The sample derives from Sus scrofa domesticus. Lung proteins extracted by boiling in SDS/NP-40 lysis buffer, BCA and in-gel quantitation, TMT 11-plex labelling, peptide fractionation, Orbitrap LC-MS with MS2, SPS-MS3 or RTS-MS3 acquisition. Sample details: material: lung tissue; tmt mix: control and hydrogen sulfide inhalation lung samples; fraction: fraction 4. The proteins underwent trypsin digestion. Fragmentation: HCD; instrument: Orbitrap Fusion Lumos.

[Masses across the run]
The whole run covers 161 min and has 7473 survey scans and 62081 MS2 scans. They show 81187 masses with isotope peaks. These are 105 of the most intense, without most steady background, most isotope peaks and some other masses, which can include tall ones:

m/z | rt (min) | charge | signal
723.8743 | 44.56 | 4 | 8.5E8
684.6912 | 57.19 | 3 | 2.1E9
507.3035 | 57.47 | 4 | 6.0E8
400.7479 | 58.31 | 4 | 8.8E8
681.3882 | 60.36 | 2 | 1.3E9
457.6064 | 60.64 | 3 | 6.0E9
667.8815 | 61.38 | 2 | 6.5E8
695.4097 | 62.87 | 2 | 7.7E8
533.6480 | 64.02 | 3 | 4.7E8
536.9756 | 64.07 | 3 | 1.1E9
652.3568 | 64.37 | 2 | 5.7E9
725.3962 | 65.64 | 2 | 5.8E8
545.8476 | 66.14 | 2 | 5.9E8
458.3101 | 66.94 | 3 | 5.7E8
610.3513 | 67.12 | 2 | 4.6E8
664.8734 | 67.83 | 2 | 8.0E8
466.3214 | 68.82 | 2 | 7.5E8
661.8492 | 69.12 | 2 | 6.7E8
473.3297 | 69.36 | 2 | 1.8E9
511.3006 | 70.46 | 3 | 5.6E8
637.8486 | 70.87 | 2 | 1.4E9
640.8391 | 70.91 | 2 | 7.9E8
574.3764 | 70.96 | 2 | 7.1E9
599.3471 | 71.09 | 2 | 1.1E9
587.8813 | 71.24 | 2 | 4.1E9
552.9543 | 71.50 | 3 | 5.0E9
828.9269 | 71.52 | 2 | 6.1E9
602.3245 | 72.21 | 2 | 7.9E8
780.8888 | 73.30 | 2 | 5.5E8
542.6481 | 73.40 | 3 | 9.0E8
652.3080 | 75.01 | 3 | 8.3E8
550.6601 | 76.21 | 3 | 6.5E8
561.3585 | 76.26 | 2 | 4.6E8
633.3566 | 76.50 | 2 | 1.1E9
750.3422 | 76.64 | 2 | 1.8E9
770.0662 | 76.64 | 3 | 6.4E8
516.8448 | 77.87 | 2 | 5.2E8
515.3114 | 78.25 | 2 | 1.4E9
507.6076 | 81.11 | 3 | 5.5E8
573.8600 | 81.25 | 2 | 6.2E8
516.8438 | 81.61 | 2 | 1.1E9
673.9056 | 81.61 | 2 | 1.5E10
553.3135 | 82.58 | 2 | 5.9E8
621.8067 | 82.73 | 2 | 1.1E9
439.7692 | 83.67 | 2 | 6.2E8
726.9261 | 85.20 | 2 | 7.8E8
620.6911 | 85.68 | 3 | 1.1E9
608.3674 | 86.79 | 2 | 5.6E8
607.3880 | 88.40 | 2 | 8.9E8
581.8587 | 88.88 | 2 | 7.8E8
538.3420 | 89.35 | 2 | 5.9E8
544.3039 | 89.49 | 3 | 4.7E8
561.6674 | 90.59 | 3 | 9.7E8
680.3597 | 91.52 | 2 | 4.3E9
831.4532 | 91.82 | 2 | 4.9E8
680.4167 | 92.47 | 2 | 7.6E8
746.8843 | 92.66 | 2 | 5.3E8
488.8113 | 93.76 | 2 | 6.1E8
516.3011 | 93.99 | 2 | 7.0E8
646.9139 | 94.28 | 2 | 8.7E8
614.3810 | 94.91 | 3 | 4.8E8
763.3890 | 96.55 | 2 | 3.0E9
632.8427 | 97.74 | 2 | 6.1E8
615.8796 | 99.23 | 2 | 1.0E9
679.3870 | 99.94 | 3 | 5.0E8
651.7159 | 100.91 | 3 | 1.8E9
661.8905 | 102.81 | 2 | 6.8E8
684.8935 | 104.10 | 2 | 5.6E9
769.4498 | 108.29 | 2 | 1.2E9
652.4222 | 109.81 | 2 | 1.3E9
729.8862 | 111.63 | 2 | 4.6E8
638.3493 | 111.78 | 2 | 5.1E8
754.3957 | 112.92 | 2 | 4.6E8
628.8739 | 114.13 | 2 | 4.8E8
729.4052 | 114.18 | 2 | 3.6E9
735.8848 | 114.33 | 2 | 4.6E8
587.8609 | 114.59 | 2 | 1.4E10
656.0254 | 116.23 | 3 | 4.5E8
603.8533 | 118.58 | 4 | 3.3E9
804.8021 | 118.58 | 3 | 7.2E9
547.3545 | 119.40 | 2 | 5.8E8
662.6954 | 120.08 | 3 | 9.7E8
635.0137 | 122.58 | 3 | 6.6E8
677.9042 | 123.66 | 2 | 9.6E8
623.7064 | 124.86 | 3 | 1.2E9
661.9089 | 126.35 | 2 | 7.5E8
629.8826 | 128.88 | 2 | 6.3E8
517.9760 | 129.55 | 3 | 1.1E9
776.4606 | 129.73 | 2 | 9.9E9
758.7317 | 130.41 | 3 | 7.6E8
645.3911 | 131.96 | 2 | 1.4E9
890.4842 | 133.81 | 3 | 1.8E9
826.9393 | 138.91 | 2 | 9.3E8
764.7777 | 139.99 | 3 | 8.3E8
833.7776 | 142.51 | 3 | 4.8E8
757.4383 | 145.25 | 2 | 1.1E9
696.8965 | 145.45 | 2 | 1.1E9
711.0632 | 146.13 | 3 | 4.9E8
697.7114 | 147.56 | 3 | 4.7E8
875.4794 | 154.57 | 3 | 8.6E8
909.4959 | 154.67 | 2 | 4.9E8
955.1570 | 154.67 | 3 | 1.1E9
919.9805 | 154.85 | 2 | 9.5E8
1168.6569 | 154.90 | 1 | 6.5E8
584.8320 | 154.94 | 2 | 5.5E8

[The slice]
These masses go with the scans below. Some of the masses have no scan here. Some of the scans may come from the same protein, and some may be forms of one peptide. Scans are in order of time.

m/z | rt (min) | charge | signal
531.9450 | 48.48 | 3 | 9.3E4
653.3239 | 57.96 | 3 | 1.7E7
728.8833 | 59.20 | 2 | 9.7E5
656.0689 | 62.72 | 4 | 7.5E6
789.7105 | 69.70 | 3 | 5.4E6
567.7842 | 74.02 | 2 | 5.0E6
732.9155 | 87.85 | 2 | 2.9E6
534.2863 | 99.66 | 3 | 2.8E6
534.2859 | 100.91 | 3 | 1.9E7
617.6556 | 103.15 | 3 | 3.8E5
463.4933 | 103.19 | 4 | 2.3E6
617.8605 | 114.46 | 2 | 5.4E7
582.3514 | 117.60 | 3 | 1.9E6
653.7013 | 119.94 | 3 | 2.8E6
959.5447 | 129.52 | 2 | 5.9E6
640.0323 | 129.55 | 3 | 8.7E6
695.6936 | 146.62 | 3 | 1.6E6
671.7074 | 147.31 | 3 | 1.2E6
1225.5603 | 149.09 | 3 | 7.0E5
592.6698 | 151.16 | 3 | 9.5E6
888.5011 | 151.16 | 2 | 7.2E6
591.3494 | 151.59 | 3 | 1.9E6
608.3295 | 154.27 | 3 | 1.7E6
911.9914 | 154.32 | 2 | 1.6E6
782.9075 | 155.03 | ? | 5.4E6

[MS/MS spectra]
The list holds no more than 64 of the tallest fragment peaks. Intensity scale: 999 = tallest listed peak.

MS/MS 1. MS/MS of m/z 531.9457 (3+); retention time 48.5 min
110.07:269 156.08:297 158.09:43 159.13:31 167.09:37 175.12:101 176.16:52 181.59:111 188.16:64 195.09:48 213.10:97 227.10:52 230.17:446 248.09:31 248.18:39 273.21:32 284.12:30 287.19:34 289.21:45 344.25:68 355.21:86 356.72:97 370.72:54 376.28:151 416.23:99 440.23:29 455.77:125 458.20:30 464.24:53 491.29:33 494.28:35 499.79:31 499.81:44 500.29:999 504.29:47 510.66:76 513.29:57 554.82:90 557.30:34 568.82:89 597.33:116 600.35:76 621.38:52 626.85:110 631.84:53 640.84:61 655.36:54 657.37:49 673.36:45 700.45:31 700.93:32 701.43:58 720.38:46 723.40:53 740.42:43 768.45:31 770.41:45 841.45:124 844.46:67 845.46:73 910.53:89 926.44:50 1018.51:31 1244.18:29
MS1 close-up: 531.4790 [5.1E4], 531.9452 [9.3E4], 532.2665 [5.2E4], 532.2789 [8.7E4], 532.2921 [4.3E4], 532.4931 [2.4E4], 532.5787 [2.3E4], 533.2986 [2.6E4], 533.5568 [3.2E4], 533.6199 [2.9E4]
Peak identities:
156.08 → y1 +H
213.10 → y2 +G
458.20 → y5 +GST
740.42 → b5
370.72 → b5(2+)
910.53 → b7 +LG
455.77 → b7(2+)
504.29 → b8(2+) +P
568.82 → b9(2+) +E
597.33 → b10(2+) +G
640.84 → b11(2+) +S
195.09 → y2-H2O
723.40 → b5-NH3
631.84 → b11-H2O(2+)
284.12 → internal-GPE
110.07 → imm. H
230.17 → tag ion
Rank 1: [TMT6plex]-RPGAELGPEGSTGH, near certain
Source protein: Fibronectin (A0A4X1ULS9)

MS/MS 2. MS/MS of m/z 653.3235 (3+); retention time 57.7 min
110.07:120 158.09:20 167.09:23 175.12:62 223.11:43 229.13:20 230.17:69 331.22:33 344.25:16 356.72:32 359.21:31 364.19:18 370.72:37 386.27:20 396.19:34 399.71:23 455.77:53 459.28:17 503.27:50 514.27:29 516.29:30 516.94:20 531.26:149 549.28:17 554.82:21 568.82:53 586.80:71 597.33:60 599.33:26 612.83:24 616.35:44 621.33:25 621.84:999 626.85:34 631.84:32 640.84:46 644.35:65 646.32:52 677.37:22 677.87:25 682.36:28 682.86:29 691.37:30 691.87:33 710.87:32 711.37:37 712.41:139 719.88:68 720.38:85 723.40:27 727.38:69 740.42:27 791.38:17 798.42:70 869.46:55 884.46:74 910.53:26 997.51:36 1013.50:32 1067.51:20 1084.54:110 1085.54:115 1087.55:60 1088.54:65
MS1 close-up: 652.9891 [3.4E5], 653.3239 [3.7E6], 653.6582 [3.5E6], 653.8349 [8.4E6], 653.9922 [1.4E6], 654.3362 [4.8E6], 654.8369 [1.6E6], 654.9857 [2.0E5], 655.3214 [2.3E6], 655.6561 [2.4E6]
Compared with scan 1, the neutral mass is about 364.13 Da heavier. The peaks in common include that scan's b5, b5(2+), b7, b7(2+), b9(2+), b10(2+) and b11(2+).
Peak identities:
386.27 → b1 +[TMT6plex]-R
740.42 → b5
370.72 → b5(2+)
910.53 → b7 +LG
455.77 → b7(2+)
568.82 → b9(2+) +PE
597.33 → b10(2+) +G
640.84 → b11(2+) +S
691.37 → b12(2+) +T
719.88 → b13(2+) +G
723.40 → b5-NH3
631.84 → b11-H2O(2+)
682.36 → b12-H2O(2+)
710.87 → b13-H2O(2+)
110.07 → imm. H
230.17 → tag ion
682.86 → b12-H2O(2+) M+1
691.87 → b12(2+) M+1
711.37 → b13-H2O(2+) M+1
720.38 → b13(2+) M+1
Rank 1: [TMT6plex]-RPGAELGPEGSTGHSYN, near certain
Source protein: Fibronectin (A0A4X1ULS9)

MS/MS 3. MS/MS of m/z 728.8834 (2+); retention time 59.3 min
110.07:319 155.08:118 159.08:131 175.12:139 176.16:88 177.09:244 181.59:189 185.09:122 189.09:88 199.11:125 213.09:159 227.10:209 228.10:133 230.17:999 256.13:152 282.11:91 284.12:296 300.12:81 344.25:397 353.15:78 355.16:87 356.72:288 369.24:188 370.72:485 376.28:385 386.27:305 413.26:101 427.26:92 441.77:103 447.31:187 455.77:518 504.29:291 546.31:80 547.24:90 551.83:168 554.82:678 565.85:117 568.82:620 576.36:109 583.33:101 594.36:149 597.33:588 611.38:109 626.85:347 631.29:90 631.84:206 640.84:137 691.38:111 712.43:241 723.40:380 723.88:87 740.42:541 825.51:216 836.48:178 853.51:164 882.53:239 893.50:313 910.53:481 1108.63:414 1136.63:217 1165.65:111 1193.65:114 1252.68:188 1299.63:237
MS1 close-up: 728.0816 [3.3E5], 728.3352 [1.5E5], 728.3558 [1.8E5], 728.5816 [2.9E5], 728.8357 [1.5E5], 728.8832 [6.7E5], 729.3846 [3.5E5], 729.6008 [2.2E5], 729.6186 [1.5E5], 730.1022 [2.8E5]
Relative to scan 1, this peptide measures about 137.06 Da lighter. The peaks in common include scan 1's b5, b7, b7(2+), b8(2+), b9(2+), b10(2+) and b11(2+).
Peak identities:
177.09 → y2 +TG
547.24 → y6
386.27 → b1 +[TMT6plex]-R
611.38 → b4 +PGA
740.42 → b5 +E
853.51 → b6 +L
427.26 → b6(2+)
910.53 → b7 +G
455.77 → b7(2+)
504.29 → b8(2+) +P
1136.63 → b9 +E
568.82 → b9(2+)
1193.65 → b10 +G
597.33 → b10(2+)
640.84 → b11(2+) +S
159.08 → y2-H2O
594.36 → b4-NH3
723.40 → b5-NH3
836.48 → b6-NH3
893.50 → b7-NH3
631.84 → b11-H2O(2+)
712.43 → a5
825.51 → a6
882.53 → a7
1108.63 → a9
1165.65 → a10
284.12 → internal-GPE
355.16 → internal-PGAE
230.17 → tag ion
Rank 1: [TMT6plex]-RPGAELGPEGSTG, near certain
Source protein: Fibronectin (A0A4X1ULS9)

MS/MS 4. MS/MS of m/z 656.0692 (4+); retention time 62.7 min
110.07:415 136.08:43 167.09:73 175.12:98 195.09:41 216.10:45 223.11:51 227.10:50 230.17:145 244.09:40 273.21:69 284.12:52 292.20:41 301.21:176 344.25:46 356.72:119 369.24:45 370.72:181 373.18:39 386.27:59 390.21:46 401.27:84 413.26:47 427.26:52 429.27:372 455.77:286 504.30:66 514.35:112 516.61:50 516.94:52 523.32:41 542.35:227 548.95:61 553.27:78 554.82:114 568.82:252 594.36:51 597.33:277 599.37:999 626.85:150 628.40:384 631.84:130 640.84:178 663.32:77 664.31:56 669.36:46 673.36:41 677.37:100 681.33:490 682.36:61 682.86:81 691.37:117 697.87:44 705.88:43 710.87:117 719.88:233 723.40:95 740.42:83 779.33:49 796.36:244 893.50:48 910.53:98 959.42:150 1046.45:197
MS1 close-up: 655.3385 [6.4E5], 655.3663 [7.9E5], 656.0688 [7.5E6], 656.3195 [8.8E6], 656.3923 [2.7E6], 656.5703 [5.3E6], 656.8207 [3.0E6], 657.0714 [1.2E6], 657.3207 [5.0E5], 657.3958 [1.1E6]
Relative to scan 2, the neutral mass is about 663.30 Da heavier. Shared peaks include that scan's b5(2+), b7, b7(2+), b9(2+), b10(2+), b11(2+), b12(2+) and b13(2+).
Peak identities:
175.12 → y1 +R
390.21 → y3 +SQ
553.27 → y4 +Y
681.33 → y5 +Q
796.36 → y6 +N[Deamidated]
959.42 → y7 +Y
1046.45 → y8 +S
386.27 → b1 +[TMT6plex]-R
740.42 → b5
370.72 → b5(2+)
427.26 → b6(2+) +L
910.53 → b7 +G
455.77 → b7(2+)
504.30 → b8(2+) +P
568.82 → b9(2+) +E
597.33 → b10(2+) +G
640.84 → b11(2+) +S
691.37 → b12(2+) +T
719.88 → b13(2+) +G
373.18 → y3-NH3
663.32 → y5-H2O
664.31 → y5-NH3
779.33 → y6-NH3
523.32 → b3-NH3
594.36 → b4-NH3
723.40 → b5-NH3
893.50 → b7-NH3
631.84 → b11-H2O(2+)
682.36 → b12-H2O(2+)
710.87 → b13-H2O(2+)
167.09 → internal-GH-CO
195.09 → internal-GH
216.10 → internal-SQ
227.10 → internal-PE
244.09 → internal-N[Deamidated]Q
284.12 → internal-GPE
110.07 → imm. H
136.08 → imm. Y
230.17 → tag ion
682.86 → b12-H2O(2+) M+1
Rank 1: [TMT6plex]-RPGAELGPEGSTGHSYN[Deamidated]QYSQR, near certain
Source protein: Fibronectin (A0A4X1ULS9)

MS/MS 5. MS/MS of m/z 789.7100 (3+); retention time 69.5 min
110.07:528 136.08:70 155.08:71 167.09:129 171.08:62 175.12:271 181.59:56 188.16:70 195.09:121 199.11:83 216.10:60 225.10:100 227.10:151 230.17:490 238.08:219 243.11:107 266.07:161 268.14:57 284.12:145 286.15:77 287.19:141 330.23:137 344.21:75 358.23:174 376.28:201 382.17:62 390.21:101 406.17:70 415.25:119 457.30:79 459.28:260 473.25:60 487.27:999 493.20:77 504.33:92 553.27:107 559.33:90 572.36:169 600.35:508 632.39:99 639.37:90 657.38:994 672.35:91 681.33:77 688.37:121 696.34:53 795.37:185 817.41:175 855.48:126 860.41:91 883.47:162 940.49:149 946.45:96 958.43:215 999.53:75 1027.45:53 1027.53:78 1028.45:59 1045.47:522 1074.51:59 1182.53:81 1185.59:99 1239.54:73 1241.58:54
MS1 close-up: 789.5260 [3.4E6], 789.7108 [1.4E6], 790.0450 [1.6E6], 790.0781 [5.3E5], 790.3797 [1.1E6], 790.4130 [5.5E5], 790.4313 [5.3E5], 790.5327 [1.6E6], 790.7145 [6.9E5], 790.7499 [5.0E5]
Against scan 4, the neutral mass is about 254.14 Da lighter. The peaks in common include scan 4's y1, y3, y4 and y5.
Peak identities:
175.12 → y1 +R
390.21 → y3 +SQ
553.27 → y4 +Y
681.33 → y5 +Q
795.37 → y6 +N
958.43 → y7 +Y
1045.47 → y8 +S
1182.53 → y9 +H
1239.54 → y10 +G
287.19 → b1 +[TMT6plex]-G
358.23 → b2 +A
487.27 → b3 +E
600.35 → b4 +L
657.38 → b5 +G
883.47 → b7 +PE
940.49 → b8 +G
1027.53 → b9 +S
1185.59 → b11 +TG
286.15 → y2-NH3
1027.45 → y8-H2O
1028.45 → y8-NH3
639.37 → b5-H2O
696.34 → b13-H2O(2+)
330.23 → a2
459.28 → a3
572.36 → a4
855.48 → a7
999.53 → a9
155.08 → internal-GP
167.09 → internal-GH-CO
195.09 → internal-GH
199.11 → internal-PE-CO
216.10 → internal-SQ
225.10 → internal-HS
227.10 → internal-PE
243.11 → internal-NQ
284.12 → internal-GPE
406.17 → internal-YNQ
493.20 → internal-SYNQ
110.07 → imm. H
136.08 → imm. Y
230.17 → tag ion
Rank 1: [TMT6plex]-GAELGPEGSTGHSYNQYSQR, near certain
Source protein: Fibronectin (A0A4X1ULS9)

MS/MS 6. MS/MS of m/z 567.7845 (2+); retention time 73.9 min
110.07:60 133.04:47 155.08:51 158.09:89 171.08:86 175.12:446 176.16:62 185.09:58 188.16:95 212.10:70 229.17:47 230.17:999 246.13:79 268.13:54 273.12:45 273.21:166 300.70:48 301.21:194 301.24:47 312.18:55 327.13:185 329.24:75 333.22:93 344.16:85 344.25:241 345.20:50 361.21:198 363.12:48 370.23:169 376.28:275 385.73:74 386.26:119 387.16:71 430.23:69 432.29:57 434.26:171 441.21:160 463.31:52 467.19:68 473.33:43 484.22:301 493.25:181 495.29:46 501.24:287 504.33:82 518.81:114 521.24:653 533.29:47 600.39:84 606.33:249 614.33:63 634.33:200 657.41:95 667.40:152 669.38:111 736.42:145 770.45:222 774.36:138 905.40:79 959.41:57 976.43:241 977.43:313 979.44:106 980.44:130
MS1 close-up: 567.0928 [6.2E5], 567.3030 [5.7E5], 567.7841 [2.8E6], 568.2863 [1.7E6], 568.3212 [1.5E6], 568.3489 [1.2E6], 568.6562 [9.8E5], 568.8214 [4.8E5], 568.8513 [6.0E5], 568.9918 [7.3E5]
Peak identities:
175.12 → y1 +R
501.24 → y5
614.33 → y6 +I
774.36 → y7 +C[Carbamidomethyl]
361.21 → b1 +[TMT6plex]-M
521.24 → b2 +C[Carbamidomethyl]
634.33 → b3 +I
158.09 → y1-NH3
273.12 → y2-NH3
387.16 → y4-NH3
484.22 → y5-NH3
333.22 → a1
493.25 → a2
606.33 → a3
212.10 → internal-PGG
327.13 → internal-PGGD
133.04 → imm. C(cam)
230.17 → tag ion
Rank 1: [TMT6plex]-MC[Carbamidomethyl]IPGGDR, near certain
Source protein: Testin (TES, Q2QLE3)

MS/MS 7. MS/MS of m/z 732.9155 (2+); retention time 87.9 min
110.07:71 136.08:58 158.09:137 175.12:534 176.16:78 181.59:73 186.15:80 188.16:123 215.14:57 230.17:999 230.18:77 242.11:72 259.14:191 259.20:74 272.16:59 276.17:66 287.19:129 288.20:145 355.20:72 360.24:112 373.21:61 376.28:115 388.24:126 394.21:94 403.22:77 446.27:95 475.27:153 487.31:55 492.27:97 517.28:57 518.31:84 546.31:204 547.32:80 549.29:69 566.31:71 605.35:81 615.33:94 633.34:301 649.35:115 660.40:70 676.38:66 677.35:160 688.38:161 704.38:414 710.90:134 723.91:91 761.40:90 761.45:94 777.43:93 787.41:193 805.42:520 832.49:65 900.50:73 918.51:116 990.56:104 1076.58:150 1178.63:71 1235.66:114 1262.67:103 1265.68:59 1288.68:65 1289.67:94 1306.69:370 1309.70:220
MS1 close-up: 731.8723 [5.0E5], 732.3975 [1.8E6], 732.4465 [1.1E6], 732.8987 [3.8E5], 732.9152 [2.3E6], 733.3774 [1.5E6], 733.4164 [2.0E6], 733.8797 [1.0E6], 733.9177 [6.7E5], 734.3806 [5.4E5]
Peak identities:
175.12 → y1 +R
276.17 → y2 +T
446.27 → y4 +GL
547.32 → y5 +T
660.40 → y6 +L
761.45 → y7 +T
832.49 → y8 +A
990.56 → y10 +AS
1178.63 → y12 +TS
287.19 → b1 +[TMT6plex]-G
388.24 → b2 +T
475.27 → b3 +S
546.31 → b4 +A
633.34 → b5 +S
704.38 → b6 +A
805.42 → b7 +T
918.51 → b8 +L
1076.58 → b10 +TG
158.09 → y1-NH3
259.14 → y2-NH3
615.33 → b5-H2O
787.41 → b7-H2O
900.50 → b8-H2O
259.20 → a1
360.24 → a2
518.31 → a4
605.35 → a5
676.38 → a6
777.43 → a7
723.91 → parent-H2O(2+)
215.14 → internal-TL
272.16 → internal-LTG
373.21 → internal-SATL
230.17 → tag ion
Rank 1: [TMT6plex]-GTSASATLTGLTR, near certain
Source protein: Fibronectin (A0A4X1ULS9)

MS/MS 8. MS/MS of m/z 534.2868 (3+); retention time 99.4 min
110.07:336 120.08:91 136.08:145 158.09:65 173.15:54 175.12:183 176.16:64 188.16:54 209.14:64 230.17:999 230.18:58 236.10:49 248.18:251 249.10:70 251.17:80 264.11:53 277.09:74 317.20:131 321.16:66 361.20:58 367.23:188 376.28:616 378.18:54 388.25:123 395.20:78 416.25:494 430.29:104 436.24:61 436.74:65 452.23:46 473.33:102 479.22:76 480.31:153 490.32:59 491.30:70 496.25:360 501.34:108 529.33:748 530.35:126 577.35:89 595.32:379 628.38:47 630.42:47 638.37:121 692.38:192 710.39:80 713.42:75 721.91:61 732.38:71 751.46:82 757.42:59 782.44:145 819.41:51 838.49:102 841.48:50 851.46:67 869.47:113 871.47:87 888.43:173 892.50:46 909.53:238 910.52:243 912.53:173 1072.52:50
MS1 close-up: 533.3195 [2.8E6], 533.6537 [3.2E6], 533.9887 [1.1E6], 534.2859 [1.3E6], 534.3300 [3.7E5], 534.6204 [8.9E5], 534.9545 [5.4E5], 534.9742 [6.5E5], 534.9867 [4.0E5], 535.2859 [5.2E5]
Peak identities:
175.12 → y1 +R
395.20 → y3 +GY
496.25 → y4 +T
595.32 → y5 +V
732.38 → y6 +H
819.41 → y7 +S
888.43 → y8 +S[Dehydrated]
1072.52 → y10 +PS
416.25 → b1 +[TMT6plex]-W
529.33 → b2 +L
713.42 → b4 +PS
782.44 → b5 +S[Dehydrated]
869.47 → b6 +S
158.09 → y1-NH3
321.16 → y2-NH3
378.18 → y3-NH3
479.22 → y4-NH3
851.46 → b6-H2O
388.25 → a1
501.34 → a2
841.48 → a6
110.07 → imm. H
136.08 → imm. Y
230.17 → tag ion
Rank 1: [TMT6plex]-WLPSS[Dehydrated]SHVTGYR, very likely
Source protein: Fibronectin (A0A4X1ULS9)

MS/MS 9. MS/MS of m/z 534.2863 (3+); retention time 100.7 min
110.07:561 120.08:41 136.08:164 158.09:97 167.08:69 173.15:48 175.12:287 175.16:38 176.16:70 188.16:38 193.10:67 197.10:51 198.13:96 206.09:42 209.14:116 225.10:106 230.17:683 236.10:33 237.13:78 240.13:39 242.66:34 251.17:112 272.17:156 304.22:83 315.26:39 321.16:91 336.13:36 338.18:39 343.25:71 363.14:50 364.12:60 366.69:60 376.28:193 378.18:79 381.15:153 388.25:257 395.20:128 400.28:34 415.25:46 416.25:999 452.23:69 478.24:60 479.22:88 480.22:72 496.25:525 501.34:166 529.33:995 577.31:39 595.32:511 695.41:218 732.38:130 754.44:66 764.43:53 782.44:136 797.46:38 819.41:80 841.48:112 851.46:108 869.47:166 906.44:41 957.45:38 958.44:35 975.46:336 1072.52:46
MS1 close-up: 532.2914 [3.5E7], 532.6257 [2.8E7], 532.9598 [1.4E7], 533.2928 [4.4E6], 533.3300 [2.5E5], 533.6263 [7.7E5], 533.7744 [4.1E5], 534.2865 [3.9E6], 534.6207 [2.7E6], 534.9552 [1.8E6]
The same precursor as scan 8. A modification may sit on another residue here, which would move the fragments between the two sites. The peaks in common include that scan's b6, y1, y3, y4, y5, y6, y7 and y10.
Peak identities:
175.12 → y1 +R
338.18 → y2 +Y
395.20 → y3 +G
496.25 → y4 +T
595.32 → y5 +V
732.38 → y6 +H
366.69 → y6(2+)
819.41 → y7 +S
906.44 → y8 +S
975.46 → y9 +S[Dehydrated]
1072.52 → y10 +P
416.25 → b1 +[TMT6plex]-W
529.33 → b2 +L
695.41 → b4 +PS[Dehydrated]
782.44 → b5 +S
869.47 → b6 +S
158.09 → y1-NH3
321.16 → y2-NH3
378.18 → y3-NH3
478.24 → y4-H2O
479.22 → y4-NH3
577.31 → y5-H2O
957.45 → y9-H2O
958.44 → y9-NH3
764.43 → b5-H2O
851.46 → b6-H2O
388.25 → a1
501.34 → a2
754.44 → a5
841.48 → a6
167.08 → internal-PS[Dehydrated]
197.10 → internal-SH-CO
209.14 → internal-HV-CO
225.10 → internal-SH
237.13 → internal-HV
381.15 → internal-S[Dehydrated]SSH
110.07 → imm. H
136.08 → imm. Y
230.17 → tag ion
Rank 1: [TMT6plex]-WLPS[Dehydrated]SSHVTGYR, very likely
Source protein: Fibronectin (A0A4X1ULS9)

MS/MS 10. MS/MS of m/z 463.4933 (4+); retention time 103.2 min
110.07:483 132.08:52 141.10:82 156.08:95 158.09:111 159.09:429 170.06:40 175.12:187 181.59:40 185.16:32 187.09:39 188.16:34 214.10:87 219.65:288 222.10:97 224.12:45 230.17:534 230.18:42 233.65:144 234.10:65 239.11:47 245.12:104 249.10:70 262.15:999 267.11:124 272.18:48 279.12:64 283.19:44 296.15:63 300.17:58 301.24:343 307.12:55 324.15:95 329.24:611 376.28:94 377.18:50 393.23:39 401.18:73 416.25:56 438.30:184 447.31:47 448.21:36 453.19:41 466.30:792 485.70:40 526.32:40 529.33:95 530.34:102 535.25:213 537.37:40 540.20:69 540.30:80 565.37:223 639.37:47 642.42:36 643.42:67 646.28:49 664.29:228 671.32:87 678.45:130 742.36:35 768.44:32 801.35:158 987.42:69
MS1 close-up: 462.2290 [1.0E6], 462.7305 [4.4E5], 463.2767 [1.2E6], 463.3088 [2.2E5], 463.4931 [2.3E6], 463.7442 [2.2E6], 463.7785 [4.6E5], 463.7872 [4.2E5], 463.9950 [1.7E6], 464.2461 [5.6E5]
Peak identities:
175.12 → y1 +R
262.15 → y2 +S
377.18 → y3 +D
448.21 → y4 +A
535.25 → y5 +S
664.29 → y6 +E
801.35 → y7 +H
401.18 → y7(2+)
987.42 → y8 +W
329.24 → b1 +[TMT6plex]-V
466.30 → b2 +H
233.65 → b2(2+)
565.37 → b3 +V
283.19 → b3(2+)
678.45 → b4 +L
158.09 → y1-NH3
245.12 → y2-NH3
646.28 → y6-H2O
485.70 → y8-NH3(2+)
301.24 → a1
438.30 → a2
537.37 → a3
239.11 → internal-HE-CO
249.10 → internal-HE-H2O
267.11 → internal-HE
272.18 → internal-LW-CO
296.15 → internal-WH-CO
300.17 → internal-LW
324.15 → internal-WH
453.19 → internal-WHE
110.07 → imm. H
159.09 → imm. W
230.17 → tag ion
Rank 1: [TMT6plex]-VHVLWWHESADSR, near certain
Source protein: Protein NipSnap homolog 3A isoform 1 (A0A480TU09)

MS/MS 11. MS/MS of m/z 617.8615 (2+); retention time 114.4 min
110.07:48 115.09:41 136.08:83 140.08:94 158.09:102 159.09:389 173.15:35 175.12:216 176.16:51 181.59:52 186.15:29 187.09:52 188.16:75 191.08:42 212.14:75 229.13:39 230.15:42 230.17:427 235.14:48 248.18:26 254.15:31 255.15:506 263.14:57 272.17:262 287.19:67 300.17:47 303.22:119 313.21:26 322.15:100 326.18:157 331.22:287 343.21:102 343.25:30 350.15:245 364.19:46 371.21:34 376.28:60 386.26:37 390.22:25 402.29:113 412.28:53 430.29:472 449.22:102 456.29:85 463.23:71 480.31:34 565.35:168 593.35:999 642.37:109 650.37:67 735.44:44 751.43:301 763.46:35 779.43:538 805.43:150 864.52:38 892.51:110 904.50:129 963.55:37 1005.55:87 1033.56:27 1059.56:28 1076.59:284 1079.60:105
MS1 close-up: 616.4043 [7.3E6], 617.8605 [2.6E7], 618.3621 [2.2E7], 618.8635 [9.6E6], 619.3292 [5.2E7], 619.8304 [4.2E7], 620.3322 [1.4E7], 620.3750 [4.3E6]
Peak identities:
175.12 → y1 +R
272.17 → y2 +P
343.21 → y3 +A
456.29 → y4 +I
642.37 → y5 +W
805.43 → y6 +Y
904.50 → y7 +V
331.22 → b1 +[TMT6plex]-T
430.29 → b2 +V
593.35 → b3 +Y
779.43 → b4 +W
892.51 → b5 +I
963.55 → b6 +A
158.09 → y1-NH3
255.15 → y2-NH3
326.18 → y3-NH3
412.28 → b2-H2O
303.22 → a1
402.29 → a2
565.35 → a3
751.43 → a4
864.52 → a5
235.14 → internal-VY-CO
263.14 → internal-VY
300.17 → internal-WI
322.15 → internal-YW-CO
350.15 → internal-YW
371.21 → internal-WIA
449.22 → internal-VYW
463.23 → internal-YWI
136.08 → imm. Y
159.09 → imm. W
230.17 → tag ion
Rank 1: [TMT6plex]-TVYWIAPR, near certain
Source protein: Fibronectin (A0A4X1ULS9)

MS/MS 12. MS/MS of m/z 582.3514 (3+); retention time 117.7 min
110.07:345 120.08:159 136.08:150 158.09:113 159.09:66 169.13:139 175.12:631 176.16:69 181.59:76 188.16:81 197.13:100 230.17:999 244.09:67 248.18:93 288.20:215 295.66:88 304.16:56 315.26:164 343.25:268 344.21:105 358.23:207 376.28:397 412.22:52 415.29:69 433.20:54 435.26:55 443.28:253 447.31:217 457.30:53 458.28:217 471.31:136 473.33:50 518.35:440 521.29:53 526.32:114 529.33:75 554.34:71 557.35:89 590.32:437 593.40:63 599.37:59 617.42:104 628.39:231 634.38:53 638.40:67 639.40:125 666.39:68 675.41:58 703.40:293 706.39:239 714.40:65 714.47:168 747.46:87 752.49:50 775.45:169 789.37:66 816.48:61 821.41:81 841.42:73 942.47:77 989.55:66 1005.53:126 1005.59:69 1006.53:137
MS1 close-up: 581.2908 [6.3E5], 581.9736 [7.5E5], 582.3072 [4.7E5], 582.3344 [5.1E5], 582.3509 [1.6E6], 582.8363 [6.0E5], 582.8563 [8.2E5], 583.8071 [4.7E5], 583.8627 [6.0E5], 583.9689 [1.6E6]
Peak identities:
376.28 → y1 +K[TMT6plex]
447.31 → y2 +A
518.35 → y3 +A
617.42 → y4 +V
714.47 → y5 +P
344.21 → b1 +[TMT6plex]-N
443.28 → b2 +V
590.32 → b3 +M[Oxidation]
703.40 → b4 +I
816.48 → b5 +L
526.32 → b3-CH4SO
639.40 → b4-CH4SO
752.49 → b5-CH4SO
415.29 → a2
675.41 → a4
412.22 → internal-TNPV
230.17 → tag ion
Rank 1: [TMT6plex]-NVM[Oxidation]ILTNPVAAK[TMT6plex], near certain
Source protein: Testin (TES, Q2QLE3)
Looks chimeric with: [TMT6plex]-IDVAFVDR [z=2] - y1 175.12, b2 458.28, b3 557.35, b4 628.39, y6 706.39, b5 775.45, y7 821.41, b7 989.55

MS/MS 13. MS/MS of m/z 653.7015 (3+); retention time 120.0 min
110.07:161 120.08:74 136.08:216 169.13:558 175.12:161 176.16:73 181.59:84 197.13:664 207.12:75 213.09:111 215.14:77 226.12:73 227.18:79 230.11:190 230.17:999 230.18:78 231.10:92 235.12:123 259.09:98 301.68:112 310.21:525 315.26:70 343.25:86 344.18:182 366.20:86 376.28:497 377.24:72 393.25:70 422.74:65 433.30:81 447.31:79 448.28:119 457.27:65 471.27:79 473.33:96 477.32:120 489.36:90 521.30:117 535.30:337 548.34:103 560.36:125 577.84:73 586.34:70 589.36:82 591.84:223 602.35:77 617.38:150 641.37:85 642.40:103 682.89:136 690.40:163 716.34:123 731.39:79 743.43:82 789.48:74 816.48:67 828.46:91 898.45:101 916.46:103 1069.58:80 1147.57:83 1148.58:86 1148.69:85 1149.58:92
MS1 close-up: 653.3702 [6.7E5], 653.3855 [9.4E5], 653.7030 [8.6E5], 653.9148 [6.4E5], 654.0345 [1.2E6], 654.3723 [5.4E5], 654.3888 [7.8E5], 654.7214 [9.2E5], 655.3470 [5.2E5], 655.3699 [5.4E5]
Peak identities:
230.11 → y2 +PN
602.35 → b3 +[TMT6plex]-RTD
301.68 → b3(2+)
731.39 → b4 +E
366.20 → b4(2+)
422.74 → b5(2+) +L
471.27 → b6(2+) +P
1069.58 → b7 +Q
535.30 → b7(2+)
591.84 → b8(2+) +L
641.37 → b9(2+) +V
213.09 → y2-NH3
682.89 → b10-H2O(2+)
110.07 → imm. H
230.17 → tag ion
Rank 1: [TMT6plex]-RTDELPQLVTLPHPN, near certain
Source protein: Fibronectin (A0A4X1ULS9)

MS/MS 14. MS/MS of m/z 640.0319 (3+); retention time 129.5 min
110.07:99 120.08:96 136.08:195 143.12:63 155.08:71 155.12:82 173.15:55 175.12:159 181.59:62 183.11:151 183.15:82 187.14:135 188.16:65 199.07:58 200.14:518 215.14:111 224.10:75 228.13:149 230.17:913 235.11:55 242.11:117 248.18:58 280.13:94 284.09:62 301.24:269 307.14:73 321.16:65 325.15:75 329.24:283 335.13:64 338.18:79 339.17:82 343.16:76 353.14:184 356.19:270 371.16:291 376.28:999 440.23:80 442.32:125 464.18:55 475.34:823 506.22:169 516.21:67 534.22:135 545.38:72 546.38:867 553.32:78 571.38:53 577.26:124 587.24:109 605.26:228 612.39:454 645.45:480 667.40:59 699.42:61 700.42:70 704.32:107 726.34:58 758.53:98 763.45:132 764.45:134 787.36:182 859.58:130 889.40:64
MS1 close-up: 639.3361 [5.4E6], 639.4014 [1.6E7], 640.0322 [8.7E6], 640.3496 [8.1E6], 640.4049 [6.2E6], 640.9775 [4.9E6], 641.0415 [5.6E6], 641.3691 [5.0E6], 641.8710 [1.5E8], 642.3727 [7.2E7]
Peak identities:
376.28 → y1 +K[TMT6plex]
475.34 → y2 +V
546.38 → y3 +A
645.45 → y4 +V
758.53 → y5 +L
859.58 → y6 +T
228.13 → b2 +NL
356.19 → b3 +Q
726.34 → b7
889.40 → b8 +Y
338.18 → b3-H2O
339.17 → b3-NH3
200.14 → a2
155.08 → internal-PG
187.14 → internal-TL-CO
215.14 → internal-TL
224.10 → internal-PGS-H2O
235.11 → internal-YA
242.11 → internal-PGS
371.16 → internal-PGSE
534.22 → internal-PGSEY
605.26 → internal-PGSEYA
136.08 → imm. Y
230.17 → tag ion
Rank 1: NLQPGSEYAVTLVAVK[TMT6plex], near certain
Source protein: Fibronectin (A0A4X1ULS9)

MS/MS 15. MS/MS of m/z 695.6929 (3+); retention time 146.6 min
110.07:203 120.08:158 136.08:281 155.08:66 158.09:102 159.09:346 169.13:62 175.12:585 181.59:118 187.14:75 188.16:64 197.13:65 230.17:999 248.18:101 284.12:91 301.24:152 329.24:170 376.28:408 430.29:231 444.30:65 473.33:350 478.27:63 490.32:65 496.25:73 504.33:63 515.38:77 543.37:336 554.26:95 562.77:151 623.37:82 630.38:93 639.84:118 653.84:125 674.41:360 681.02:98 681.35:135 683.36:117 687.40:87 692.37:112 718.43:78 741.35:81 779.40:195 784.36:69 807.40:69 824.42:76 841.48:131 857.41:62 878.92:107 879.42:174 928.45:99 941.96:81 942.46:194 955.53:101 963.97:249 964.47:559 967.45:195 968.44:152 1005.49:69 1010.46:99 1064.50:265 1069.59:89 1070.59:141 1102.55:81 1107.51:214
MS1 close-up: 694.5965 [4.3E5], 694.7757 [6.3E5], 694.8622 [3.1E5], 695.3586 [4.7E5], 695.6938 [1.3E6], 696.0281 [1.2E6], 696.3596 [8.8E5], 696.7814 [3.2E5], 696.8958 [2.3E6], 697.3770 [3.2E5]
Peak identities:
175.12 → y1 +R
496.25 → y4 +TGY
692.37 → y6 +PV
779.40 → y7 +S
562.77 → y10(2+) +PPE[Cation:Na]
878.92 → y15(2+)
329.24 → b1 +[TMT6plex]-V
430.29 → b2 +T
543.37 → b3 +I
674.41 → b4 +M
158.09 → y1-NH3
1010.46 → y9-NH3
1107.51 → y10-NH3
554.26 → y10-NH3(2+)
301.24 → a1
515.38 → a3
136.08 → imm. Y
159.09 → imm. W
230.17 → tag ion
879.42 → y15(2+) M+1
Rank 1: [TMT6plex]-VTIMWTPPESPVTGYR with a sodium ion in place of a proton (+21.982 Da); the site is not settled, very likely
Source protein: Fibronectin (A0A4X1ULS9)

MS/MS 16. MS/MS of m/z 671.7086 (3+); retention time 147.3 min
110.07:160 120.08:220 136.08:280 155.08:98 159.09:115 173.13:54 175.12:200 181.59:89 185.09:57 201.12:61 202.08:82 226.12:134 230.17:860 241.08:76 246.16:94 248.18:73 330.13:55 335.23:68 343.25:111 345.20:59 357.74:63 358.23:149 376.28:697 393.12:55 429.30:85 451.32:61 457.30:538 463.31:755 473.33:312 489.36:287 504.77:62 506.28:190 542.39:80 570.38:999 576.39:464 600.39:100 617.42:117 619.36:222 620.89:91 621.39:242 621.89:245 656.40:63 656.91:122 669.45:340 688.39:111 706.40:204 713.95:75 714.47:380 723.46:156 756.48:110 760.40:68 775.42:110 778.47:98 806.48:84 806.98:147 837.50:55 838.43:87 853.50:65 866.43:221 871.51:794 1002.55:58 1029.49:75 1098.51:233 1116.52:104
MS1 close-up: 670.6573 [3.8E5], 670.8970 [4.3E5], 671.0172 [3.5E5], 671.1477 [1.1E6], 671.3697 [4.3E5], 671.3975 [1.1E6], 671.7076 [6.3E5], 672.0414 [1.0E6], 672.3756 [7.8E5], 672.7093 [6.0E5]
Peak identities:
376.28 → y1 +K[TMT6plex]
463.31 → y2 +S
576.39 → y3 +L
723.46 → y4 +F
837.50 → y5 +N
358.23 → b2 +[TMT6plex]-GA
457.30 → b3 +V
570.38 → b4 +L
669.45 → b5 +V
756.48 → b6 +S
871.51 → b7 +D
1002.55 → b8 +M
853.50 → b7-H2O
429.30 → a3
542.39 → a4
173.13 → internal-LS-CO
201.12 → internal-LS
202.08 → internal-SN
120.08 → imm. F
230.17 → tag ion
Rank 1: [TMT6plex]-GAVLVSDMSSNFLSK[TMT6plex], near certain
Source protein: Phosphoserine aminotransferase (A0A480X8D9)

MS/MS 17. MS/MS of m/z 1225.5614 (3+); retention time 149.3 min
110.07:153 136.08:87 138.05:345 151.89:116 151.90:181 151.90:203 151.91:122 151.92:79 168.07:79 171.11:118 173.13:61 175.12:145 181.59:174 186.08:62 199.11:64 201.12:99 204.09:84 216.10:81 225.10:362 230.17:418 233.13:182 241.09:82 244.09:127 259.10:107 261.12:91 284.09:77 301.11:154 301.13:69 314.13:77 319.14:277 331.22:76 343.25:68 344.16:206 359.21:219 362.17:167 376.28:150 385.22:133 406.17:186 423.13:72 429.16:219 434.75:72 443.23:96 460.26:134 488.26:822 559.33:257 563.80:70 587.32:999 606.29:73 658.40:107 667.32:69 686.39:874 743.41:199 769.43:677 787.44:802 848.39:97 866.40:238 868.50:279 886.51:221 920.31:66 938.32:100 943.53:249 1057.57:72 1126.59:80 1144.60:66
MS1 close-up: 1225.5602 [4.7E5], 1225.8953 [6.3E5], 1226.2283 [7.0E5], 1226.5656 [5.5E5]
Peak identities:
319.14 → y2 +HY
406.17 → y3 +S
606.29 → y5 +TV
866.40 → y7 +PY
359.21 → b1 +[TMT6plex]-E
488.26 → b2 +E
587.32 → b3 +V
686.39 → b4 +V
787.44 → b5 +T
886.51 → b6 +V
943.53 → b7 +G
1057.57 → b8 +N
1144.60 → b9 +S
301.13 → y2-H2O
848.39 → y7-H2O
769.43 → b5-H2O
868.50 → b6-H2O
1126.59 → b9-H2O
331.22 → a1
460.26 → a2
559.33 → a3
658.40 → a4
171.11 → internal-GL
173.13 → internal-VT-CO
199.11 → internal-PT
201.12 → internal-VT
216.10 → internal-SQ
225.10 → internal-SH
233.13 → internal-PY-CO
241.09 → internal-GNS-H2O
244.09 → internal-DQ
259.10 → internal-GNS
261.12 → internal-PY
301.11 → internal-DQG
314.13 → internal-PTD
344.16 → internal-PYT-H2O
362.17 → internal-PYT
423.13 → internal-C[Carbamidomethyl]FD
429.16 → internal-PTDD
110.07 → imm. H
136.08 → imm. Y
230.17 → tag ion
Rank 1: [TMT6plex]-EEVVTVGNSVDQGLSQPTDDSC[Carbamidomethyl]FDPYTVSHY, very likely
Source protein: Fibronectin (A0A4X1ULS9)

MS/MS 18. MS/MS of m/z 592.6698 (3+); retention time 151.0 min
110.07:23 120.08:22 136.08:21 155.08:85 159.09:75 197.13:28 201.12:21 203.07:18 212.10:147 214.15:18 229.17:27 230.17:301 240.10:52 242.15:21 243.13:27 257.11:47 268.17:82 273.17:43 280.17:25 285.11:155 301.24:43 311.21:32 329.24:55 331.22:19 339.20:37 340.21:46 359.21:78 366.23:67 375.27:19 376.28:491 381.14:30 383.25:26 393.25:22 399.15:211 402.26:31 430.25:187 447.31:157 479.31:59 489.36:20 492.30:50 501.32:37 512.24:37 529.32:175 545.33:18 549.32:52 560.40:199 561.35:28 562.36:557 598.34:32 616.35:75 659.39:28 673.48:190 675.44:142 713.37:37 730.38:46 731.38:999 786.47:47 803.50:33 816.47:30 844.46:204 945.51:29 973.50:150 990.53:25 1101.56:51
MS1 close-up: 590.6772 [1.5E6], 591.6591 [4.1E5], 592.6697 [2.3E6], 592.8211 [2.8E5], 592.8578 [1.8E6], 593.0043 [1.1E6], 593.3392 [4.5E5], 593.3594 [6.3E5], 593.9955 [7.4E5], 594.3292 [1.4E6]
Peak identities:
376.28 → y1 +K[TMT6plex]
562.36 → y2 +W
675.44 → y3 +L
803.50 → y4 +Q
402.26 → y4(2+)
359.21 → b1 +[TMT6plex]-E
430.25 → b2 +A
529.32 → b3 +V
616.35 → b4 +S
731.38 → b5 +D
844.46 → b6 +L
973.50 → b7 +E
1101.56 → b8 +Q
545.33 → y2-NH3
273.17 → y2-NH3(2+)
786.47 → y4-NH3
598.34 → b4-H2O
713.37 → b5-H2O
331.22 → a1
501.32 → a3
816.47 → a6
945.51 → a7
203.07 → internal-SD
214.15 → internal-QL-CO
242.15 → internal-QL
243.13 → internal-LE
159.09 → imm. W
230.17 → tag ion
Rank 1: [TMT6plex]-EAVSDLEQLWK[TMT6plex], near certain
Source protein: Signal recognition particle subunit SRP72 (A0A480Y0W3)

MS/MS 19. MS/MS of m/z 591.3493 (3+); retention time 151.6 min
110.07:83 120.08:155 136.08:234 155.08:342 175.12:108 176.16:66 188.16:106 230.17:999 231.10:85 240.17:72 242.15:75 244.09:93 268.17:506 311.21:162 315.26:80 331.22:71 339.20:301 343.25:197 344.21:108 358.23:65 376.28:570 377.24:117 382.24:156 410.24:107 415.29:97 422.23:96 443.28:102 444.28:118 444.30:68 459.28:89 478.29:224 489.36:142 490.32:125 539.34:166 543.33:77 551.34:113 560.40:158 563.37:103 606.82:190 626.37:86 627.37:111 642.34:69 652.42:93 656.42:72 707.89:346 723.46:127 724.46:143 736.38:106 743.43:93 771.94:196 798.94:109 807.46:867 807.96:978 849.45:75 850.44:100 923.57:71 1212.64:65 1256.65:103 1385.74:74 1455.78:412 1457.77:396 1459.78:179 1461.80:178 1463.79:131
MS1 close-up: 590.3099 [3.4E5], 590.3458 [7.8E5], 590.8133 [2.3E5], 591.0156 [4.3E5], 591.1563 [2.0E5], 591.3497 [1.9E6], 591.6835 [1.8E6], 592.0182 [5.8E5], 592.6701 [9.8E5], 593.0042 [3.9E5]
Peak identities:
376.28 → y1 +K[TMT6plex]
489.36 → y2 +L
560.40 → y3 +A
923.57 → y6 +IVE[Cation:Na]
743.43 → y11(2+)
358.23 → b2 +[TMT6plex]-GA
459.28 → b3 +T
736.38 → b5 +YN
1212.64 → b9
136.08 → imm. Y
230.17 → tag ion
Rank 1: [TMT6plex]-GATYNIIVEALK[TMT6plex] with a sodium ion in place of a proton (+21.982 Da); the site is not settled, toss-up
Source protein: Fibronectin (A0A4X1ULS9), if the peptide is right

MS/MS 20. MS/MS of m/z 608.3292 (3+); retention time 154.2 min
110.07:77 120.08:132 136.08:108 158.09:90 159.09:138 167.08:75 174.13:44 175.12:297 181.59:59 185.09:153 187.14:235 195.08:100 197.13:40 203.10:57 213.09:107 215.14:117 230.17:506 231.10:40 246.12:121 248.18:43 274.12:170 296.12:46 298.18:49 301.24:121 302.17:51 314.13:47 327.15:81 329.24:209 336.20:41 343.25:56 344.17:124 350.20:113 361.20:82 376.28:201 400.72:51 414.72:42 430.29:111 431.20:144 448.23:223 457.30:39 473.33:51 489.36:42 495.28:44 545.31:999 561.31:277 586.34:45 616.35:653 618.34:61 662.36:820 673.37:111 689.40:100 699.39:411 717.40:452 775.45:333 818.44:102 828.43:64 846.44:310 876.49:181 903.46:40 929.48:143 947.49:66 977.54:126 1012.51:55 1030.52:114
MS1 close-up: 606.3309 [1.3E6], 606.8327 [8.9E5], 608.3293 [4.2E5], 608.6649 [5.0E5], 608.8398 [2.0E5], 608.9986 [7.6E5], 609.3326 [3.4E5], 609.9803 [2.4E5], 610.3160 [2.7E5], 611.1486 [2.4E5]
Peak identities:
175.12 → y1 +R
361.20 → y2 +W
448.23 → y3 +S
561.31 → y4 +I
662.36 → y5 +T
775.45 → y6 +I
876.49 → y7 +T
977.54 → y8 +T
329.24 → b1 +[TMT6plex]-V
430.29 → b2 +T
545.31 → b3 +D
616.35 → b4 +A
717.40 → b5 +T
846.44 → b6 +E
947.49 → b7 +T
158.09 → y1-NH3
344.17 → y2-NH3
431.20 → y3-NH3
699.39 → b5-H2O
828.43 → b6-H2O
929.48 → b7-H2O
1030.52 → b8-H2O
301.24 → a1
689.40 → a5
818.44 → a6
185.09 → internal-TT-H2O
187.14 → internal-TI-CO
197.13 → internal-TI-H2O
203.10 → internal-TT
213.09 → internal-TE-H2O
215.14 → internal-TI
231.10 → internal-TE
246.12 → internal-SW-CO
274.12 → internal-SW
302.17 → internal-TIS
159.09 → imm. W
230.17 → tag ion
Rank 1: [TMT6plex]-VTDATETTITISWR, near certain
Source protein: Fibronectin (A0A4X1ULS9)

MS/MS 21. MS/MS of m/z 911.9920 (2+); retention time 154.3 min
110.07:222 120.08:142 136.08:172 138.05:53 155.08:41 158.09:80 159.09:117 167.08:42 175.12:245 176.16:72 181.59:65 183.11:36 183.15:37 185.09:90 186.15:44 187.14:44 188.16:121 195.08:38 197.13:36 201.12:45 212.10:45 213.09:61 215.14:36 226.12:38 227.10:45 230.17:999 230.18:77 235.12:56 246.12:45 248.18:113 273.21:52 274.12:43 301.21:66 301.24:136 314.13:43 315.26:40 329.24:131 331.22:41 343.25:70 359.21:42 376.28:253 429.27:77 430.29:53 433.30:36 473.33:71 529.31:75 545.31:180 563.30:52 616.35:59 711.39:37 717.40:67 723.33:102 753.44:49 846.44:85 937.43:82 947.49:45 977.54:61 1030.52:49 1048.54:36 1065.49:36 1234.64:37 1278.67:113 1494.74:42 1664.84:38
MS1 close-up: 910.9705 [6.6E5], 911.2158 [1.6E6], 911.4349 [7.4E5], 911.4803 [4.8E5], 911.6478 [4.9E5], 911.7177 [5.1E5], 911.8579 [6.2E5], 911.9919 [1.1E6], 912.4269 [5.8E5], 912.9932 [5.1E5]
The same neutral mass as scan 20, in a different charge state and at about the same time. The peaks in common include scan 20's b2, b3, b4, b5, b6, b7, y1 and y8.
Peak identities:
175.12 → y1 +R
977.54 → y8
1278.67 → y11 +ATE
1494.74 → y13 +TD
329.24 → b1 +[TMT6plex]-V
430.29 → b2 +T
545.31 → b3 +D
616.35 → b4 +A
717.40 → b5 +T
846.44 → b6 +E
947.49 → b7 +T
1048.54 → b8 +T
158.09 → y1-NH3
1030.52 → b8-H2O
301.24 → a1
159.09 → imm. W
230.17 → tag ion
Rank 1: [TMT6plex]-VTDATETTITISWR, near certain
Source protein: Fibronectin (A0A4X1ULS9)

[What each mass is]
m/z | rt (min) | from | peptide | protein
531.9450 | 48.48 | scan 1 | [TMT6plex]-RPGAELGPEGSTGH | Fibronectin (A0A4X1ULS9)
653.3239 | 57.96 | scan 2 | [TMT6plex]-RPGAELGPEGSTGHSYN | Fibronectin (A0A4X1ULS9)
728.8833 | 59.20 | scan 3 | [TMT6plex]-RPGAELGPEGSTG | Fibronectin (A0A4X1ULS9)
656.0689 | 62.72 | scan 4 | [TMT6plex]-RPGAELGPEGSTGHSYN[Deamidated]QYSQR | Fibronectin (A0A4X1ULS9)
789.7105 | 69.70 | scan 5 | [TMT6plex]-GAELGPEGSTGHSYNQYSQR | Fibronectin (A0A4X1ULS9)
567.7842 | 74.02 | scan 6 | [TMT6plex]-MC[Carbamidomethyl]IPGGDR | TES
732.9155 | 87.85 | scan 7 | [TMT6plex]-GTSASATLTGLTR | Fibronectin (A0A4X1ULS9)
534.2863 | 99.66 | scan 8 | [TMT6plex]-WLPSS[Dehydrated]SHVTGYR | Fibronectin (A0A4X1ULS9)
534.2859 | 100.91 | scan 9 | [TMT6plex]-WLPS[Dehydrated]SSHVTGYR | Fibronectin (A0A4X1ULS9)
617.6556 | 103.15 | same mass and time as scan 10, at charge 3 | [TMT6plex]-VHVLWWHESADSR | Protein NipSnap homolog 3A isoform 1 (A0A480TU09)
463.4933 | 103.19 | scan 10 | [TMT6plex]-VHVLWWHESADSR | Protein NipSnap homolog 3A isoform 1 (A0A480TU09)
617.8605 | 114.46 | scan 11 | [TMT6plex]-TVYWIAPR | Fibronectin (A0A4X1ULS9)
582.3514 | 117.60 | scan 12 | [TMT6plex]-NVM[Oxidation]ILTNPVAAK[TMT6plex] | TES
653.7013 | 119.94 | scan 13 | [TMT6plex]-RTDELPQLVTLPHPN | Fibronectin (A0A4X1ULS9)
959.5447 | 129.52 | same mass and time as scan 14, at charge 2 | NLQPGSEYAVTLVAVK[TMT6plex] | Fibronectin (A0A4X1ULS9)
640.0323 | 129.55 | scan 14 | NLQPGSEYAVTLVAVK[TMT6plex] | Fibronectin (A0A4X1ULS9)
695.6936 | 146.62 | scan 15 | [TMT6plex]-VTIMWTPPESPVTGYR with a sodium ion in place of a proton (+21.982 Da); the site is not settled | Fibronectin (A0A4X1ULS9)
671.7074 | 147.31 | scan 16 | [TMT6plex]-GAVLVSDMSSNFLSK[TMT6plex] | Phosphoserine aminotransferase (A0A480X8D9)
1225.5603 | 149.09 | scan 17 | [TMT6plex]-EEVVTVGNSVDQGLSQPTDDSC[Carbamidomethyl]FDPYTVSHY | Fibronectin (A0A4X1ULS9)
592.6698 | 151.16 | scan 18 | [TMT6plex]-EAVSDLEQLWK[TMT6plex] | Signal recognition particle subunit SRP72 (A0A480Y0W3)
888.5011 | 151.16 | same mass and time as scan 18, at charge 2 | [TMT6plex]-EAVSDLEQLWK[TMT6plex] | Signal recognition particle subunit SRP72 (A0A480Y0W3)
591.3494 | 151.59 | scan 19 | [TMT6plex]-GATYNIIVEALK[TMT6plex] plus a sodium ion in place of a proton (+21.982 Da), site not determined (only a guess) | Fibronectin (A0A4X1ULS9), if the peptide is right
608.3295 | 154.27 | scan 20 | [TMT6plex]-VTDATETTITISWR | Fibronectin (A0A4X1ULS9)
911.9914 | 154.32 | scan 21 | [TMT6plex]-VTDATETTITISWR | Fibronectin (A0A4X1ULS9)
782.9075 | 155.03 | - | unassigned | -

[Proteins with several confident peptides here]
- Scans 1, 2, 3, 4, 5, 7, 8, 9, 11, 13, 14, 15, 17, 20 and 21: 13 peptides of Fibronectin (A0A4X1ULS9). These scans cover residues 921-936, 1053-1068, 1373-1380, 1555-1566, 1815-1828, 1983-1997, 2145-2157, 2178-2208 and 2328-2349 of its 2379 residues. Scan 19 may belong here too.
- Scans 6 and 12: 2 peptides of Testin (TES, Q2QLE3). These scans cover residues 90-101 and 206-213 of its 421 residues.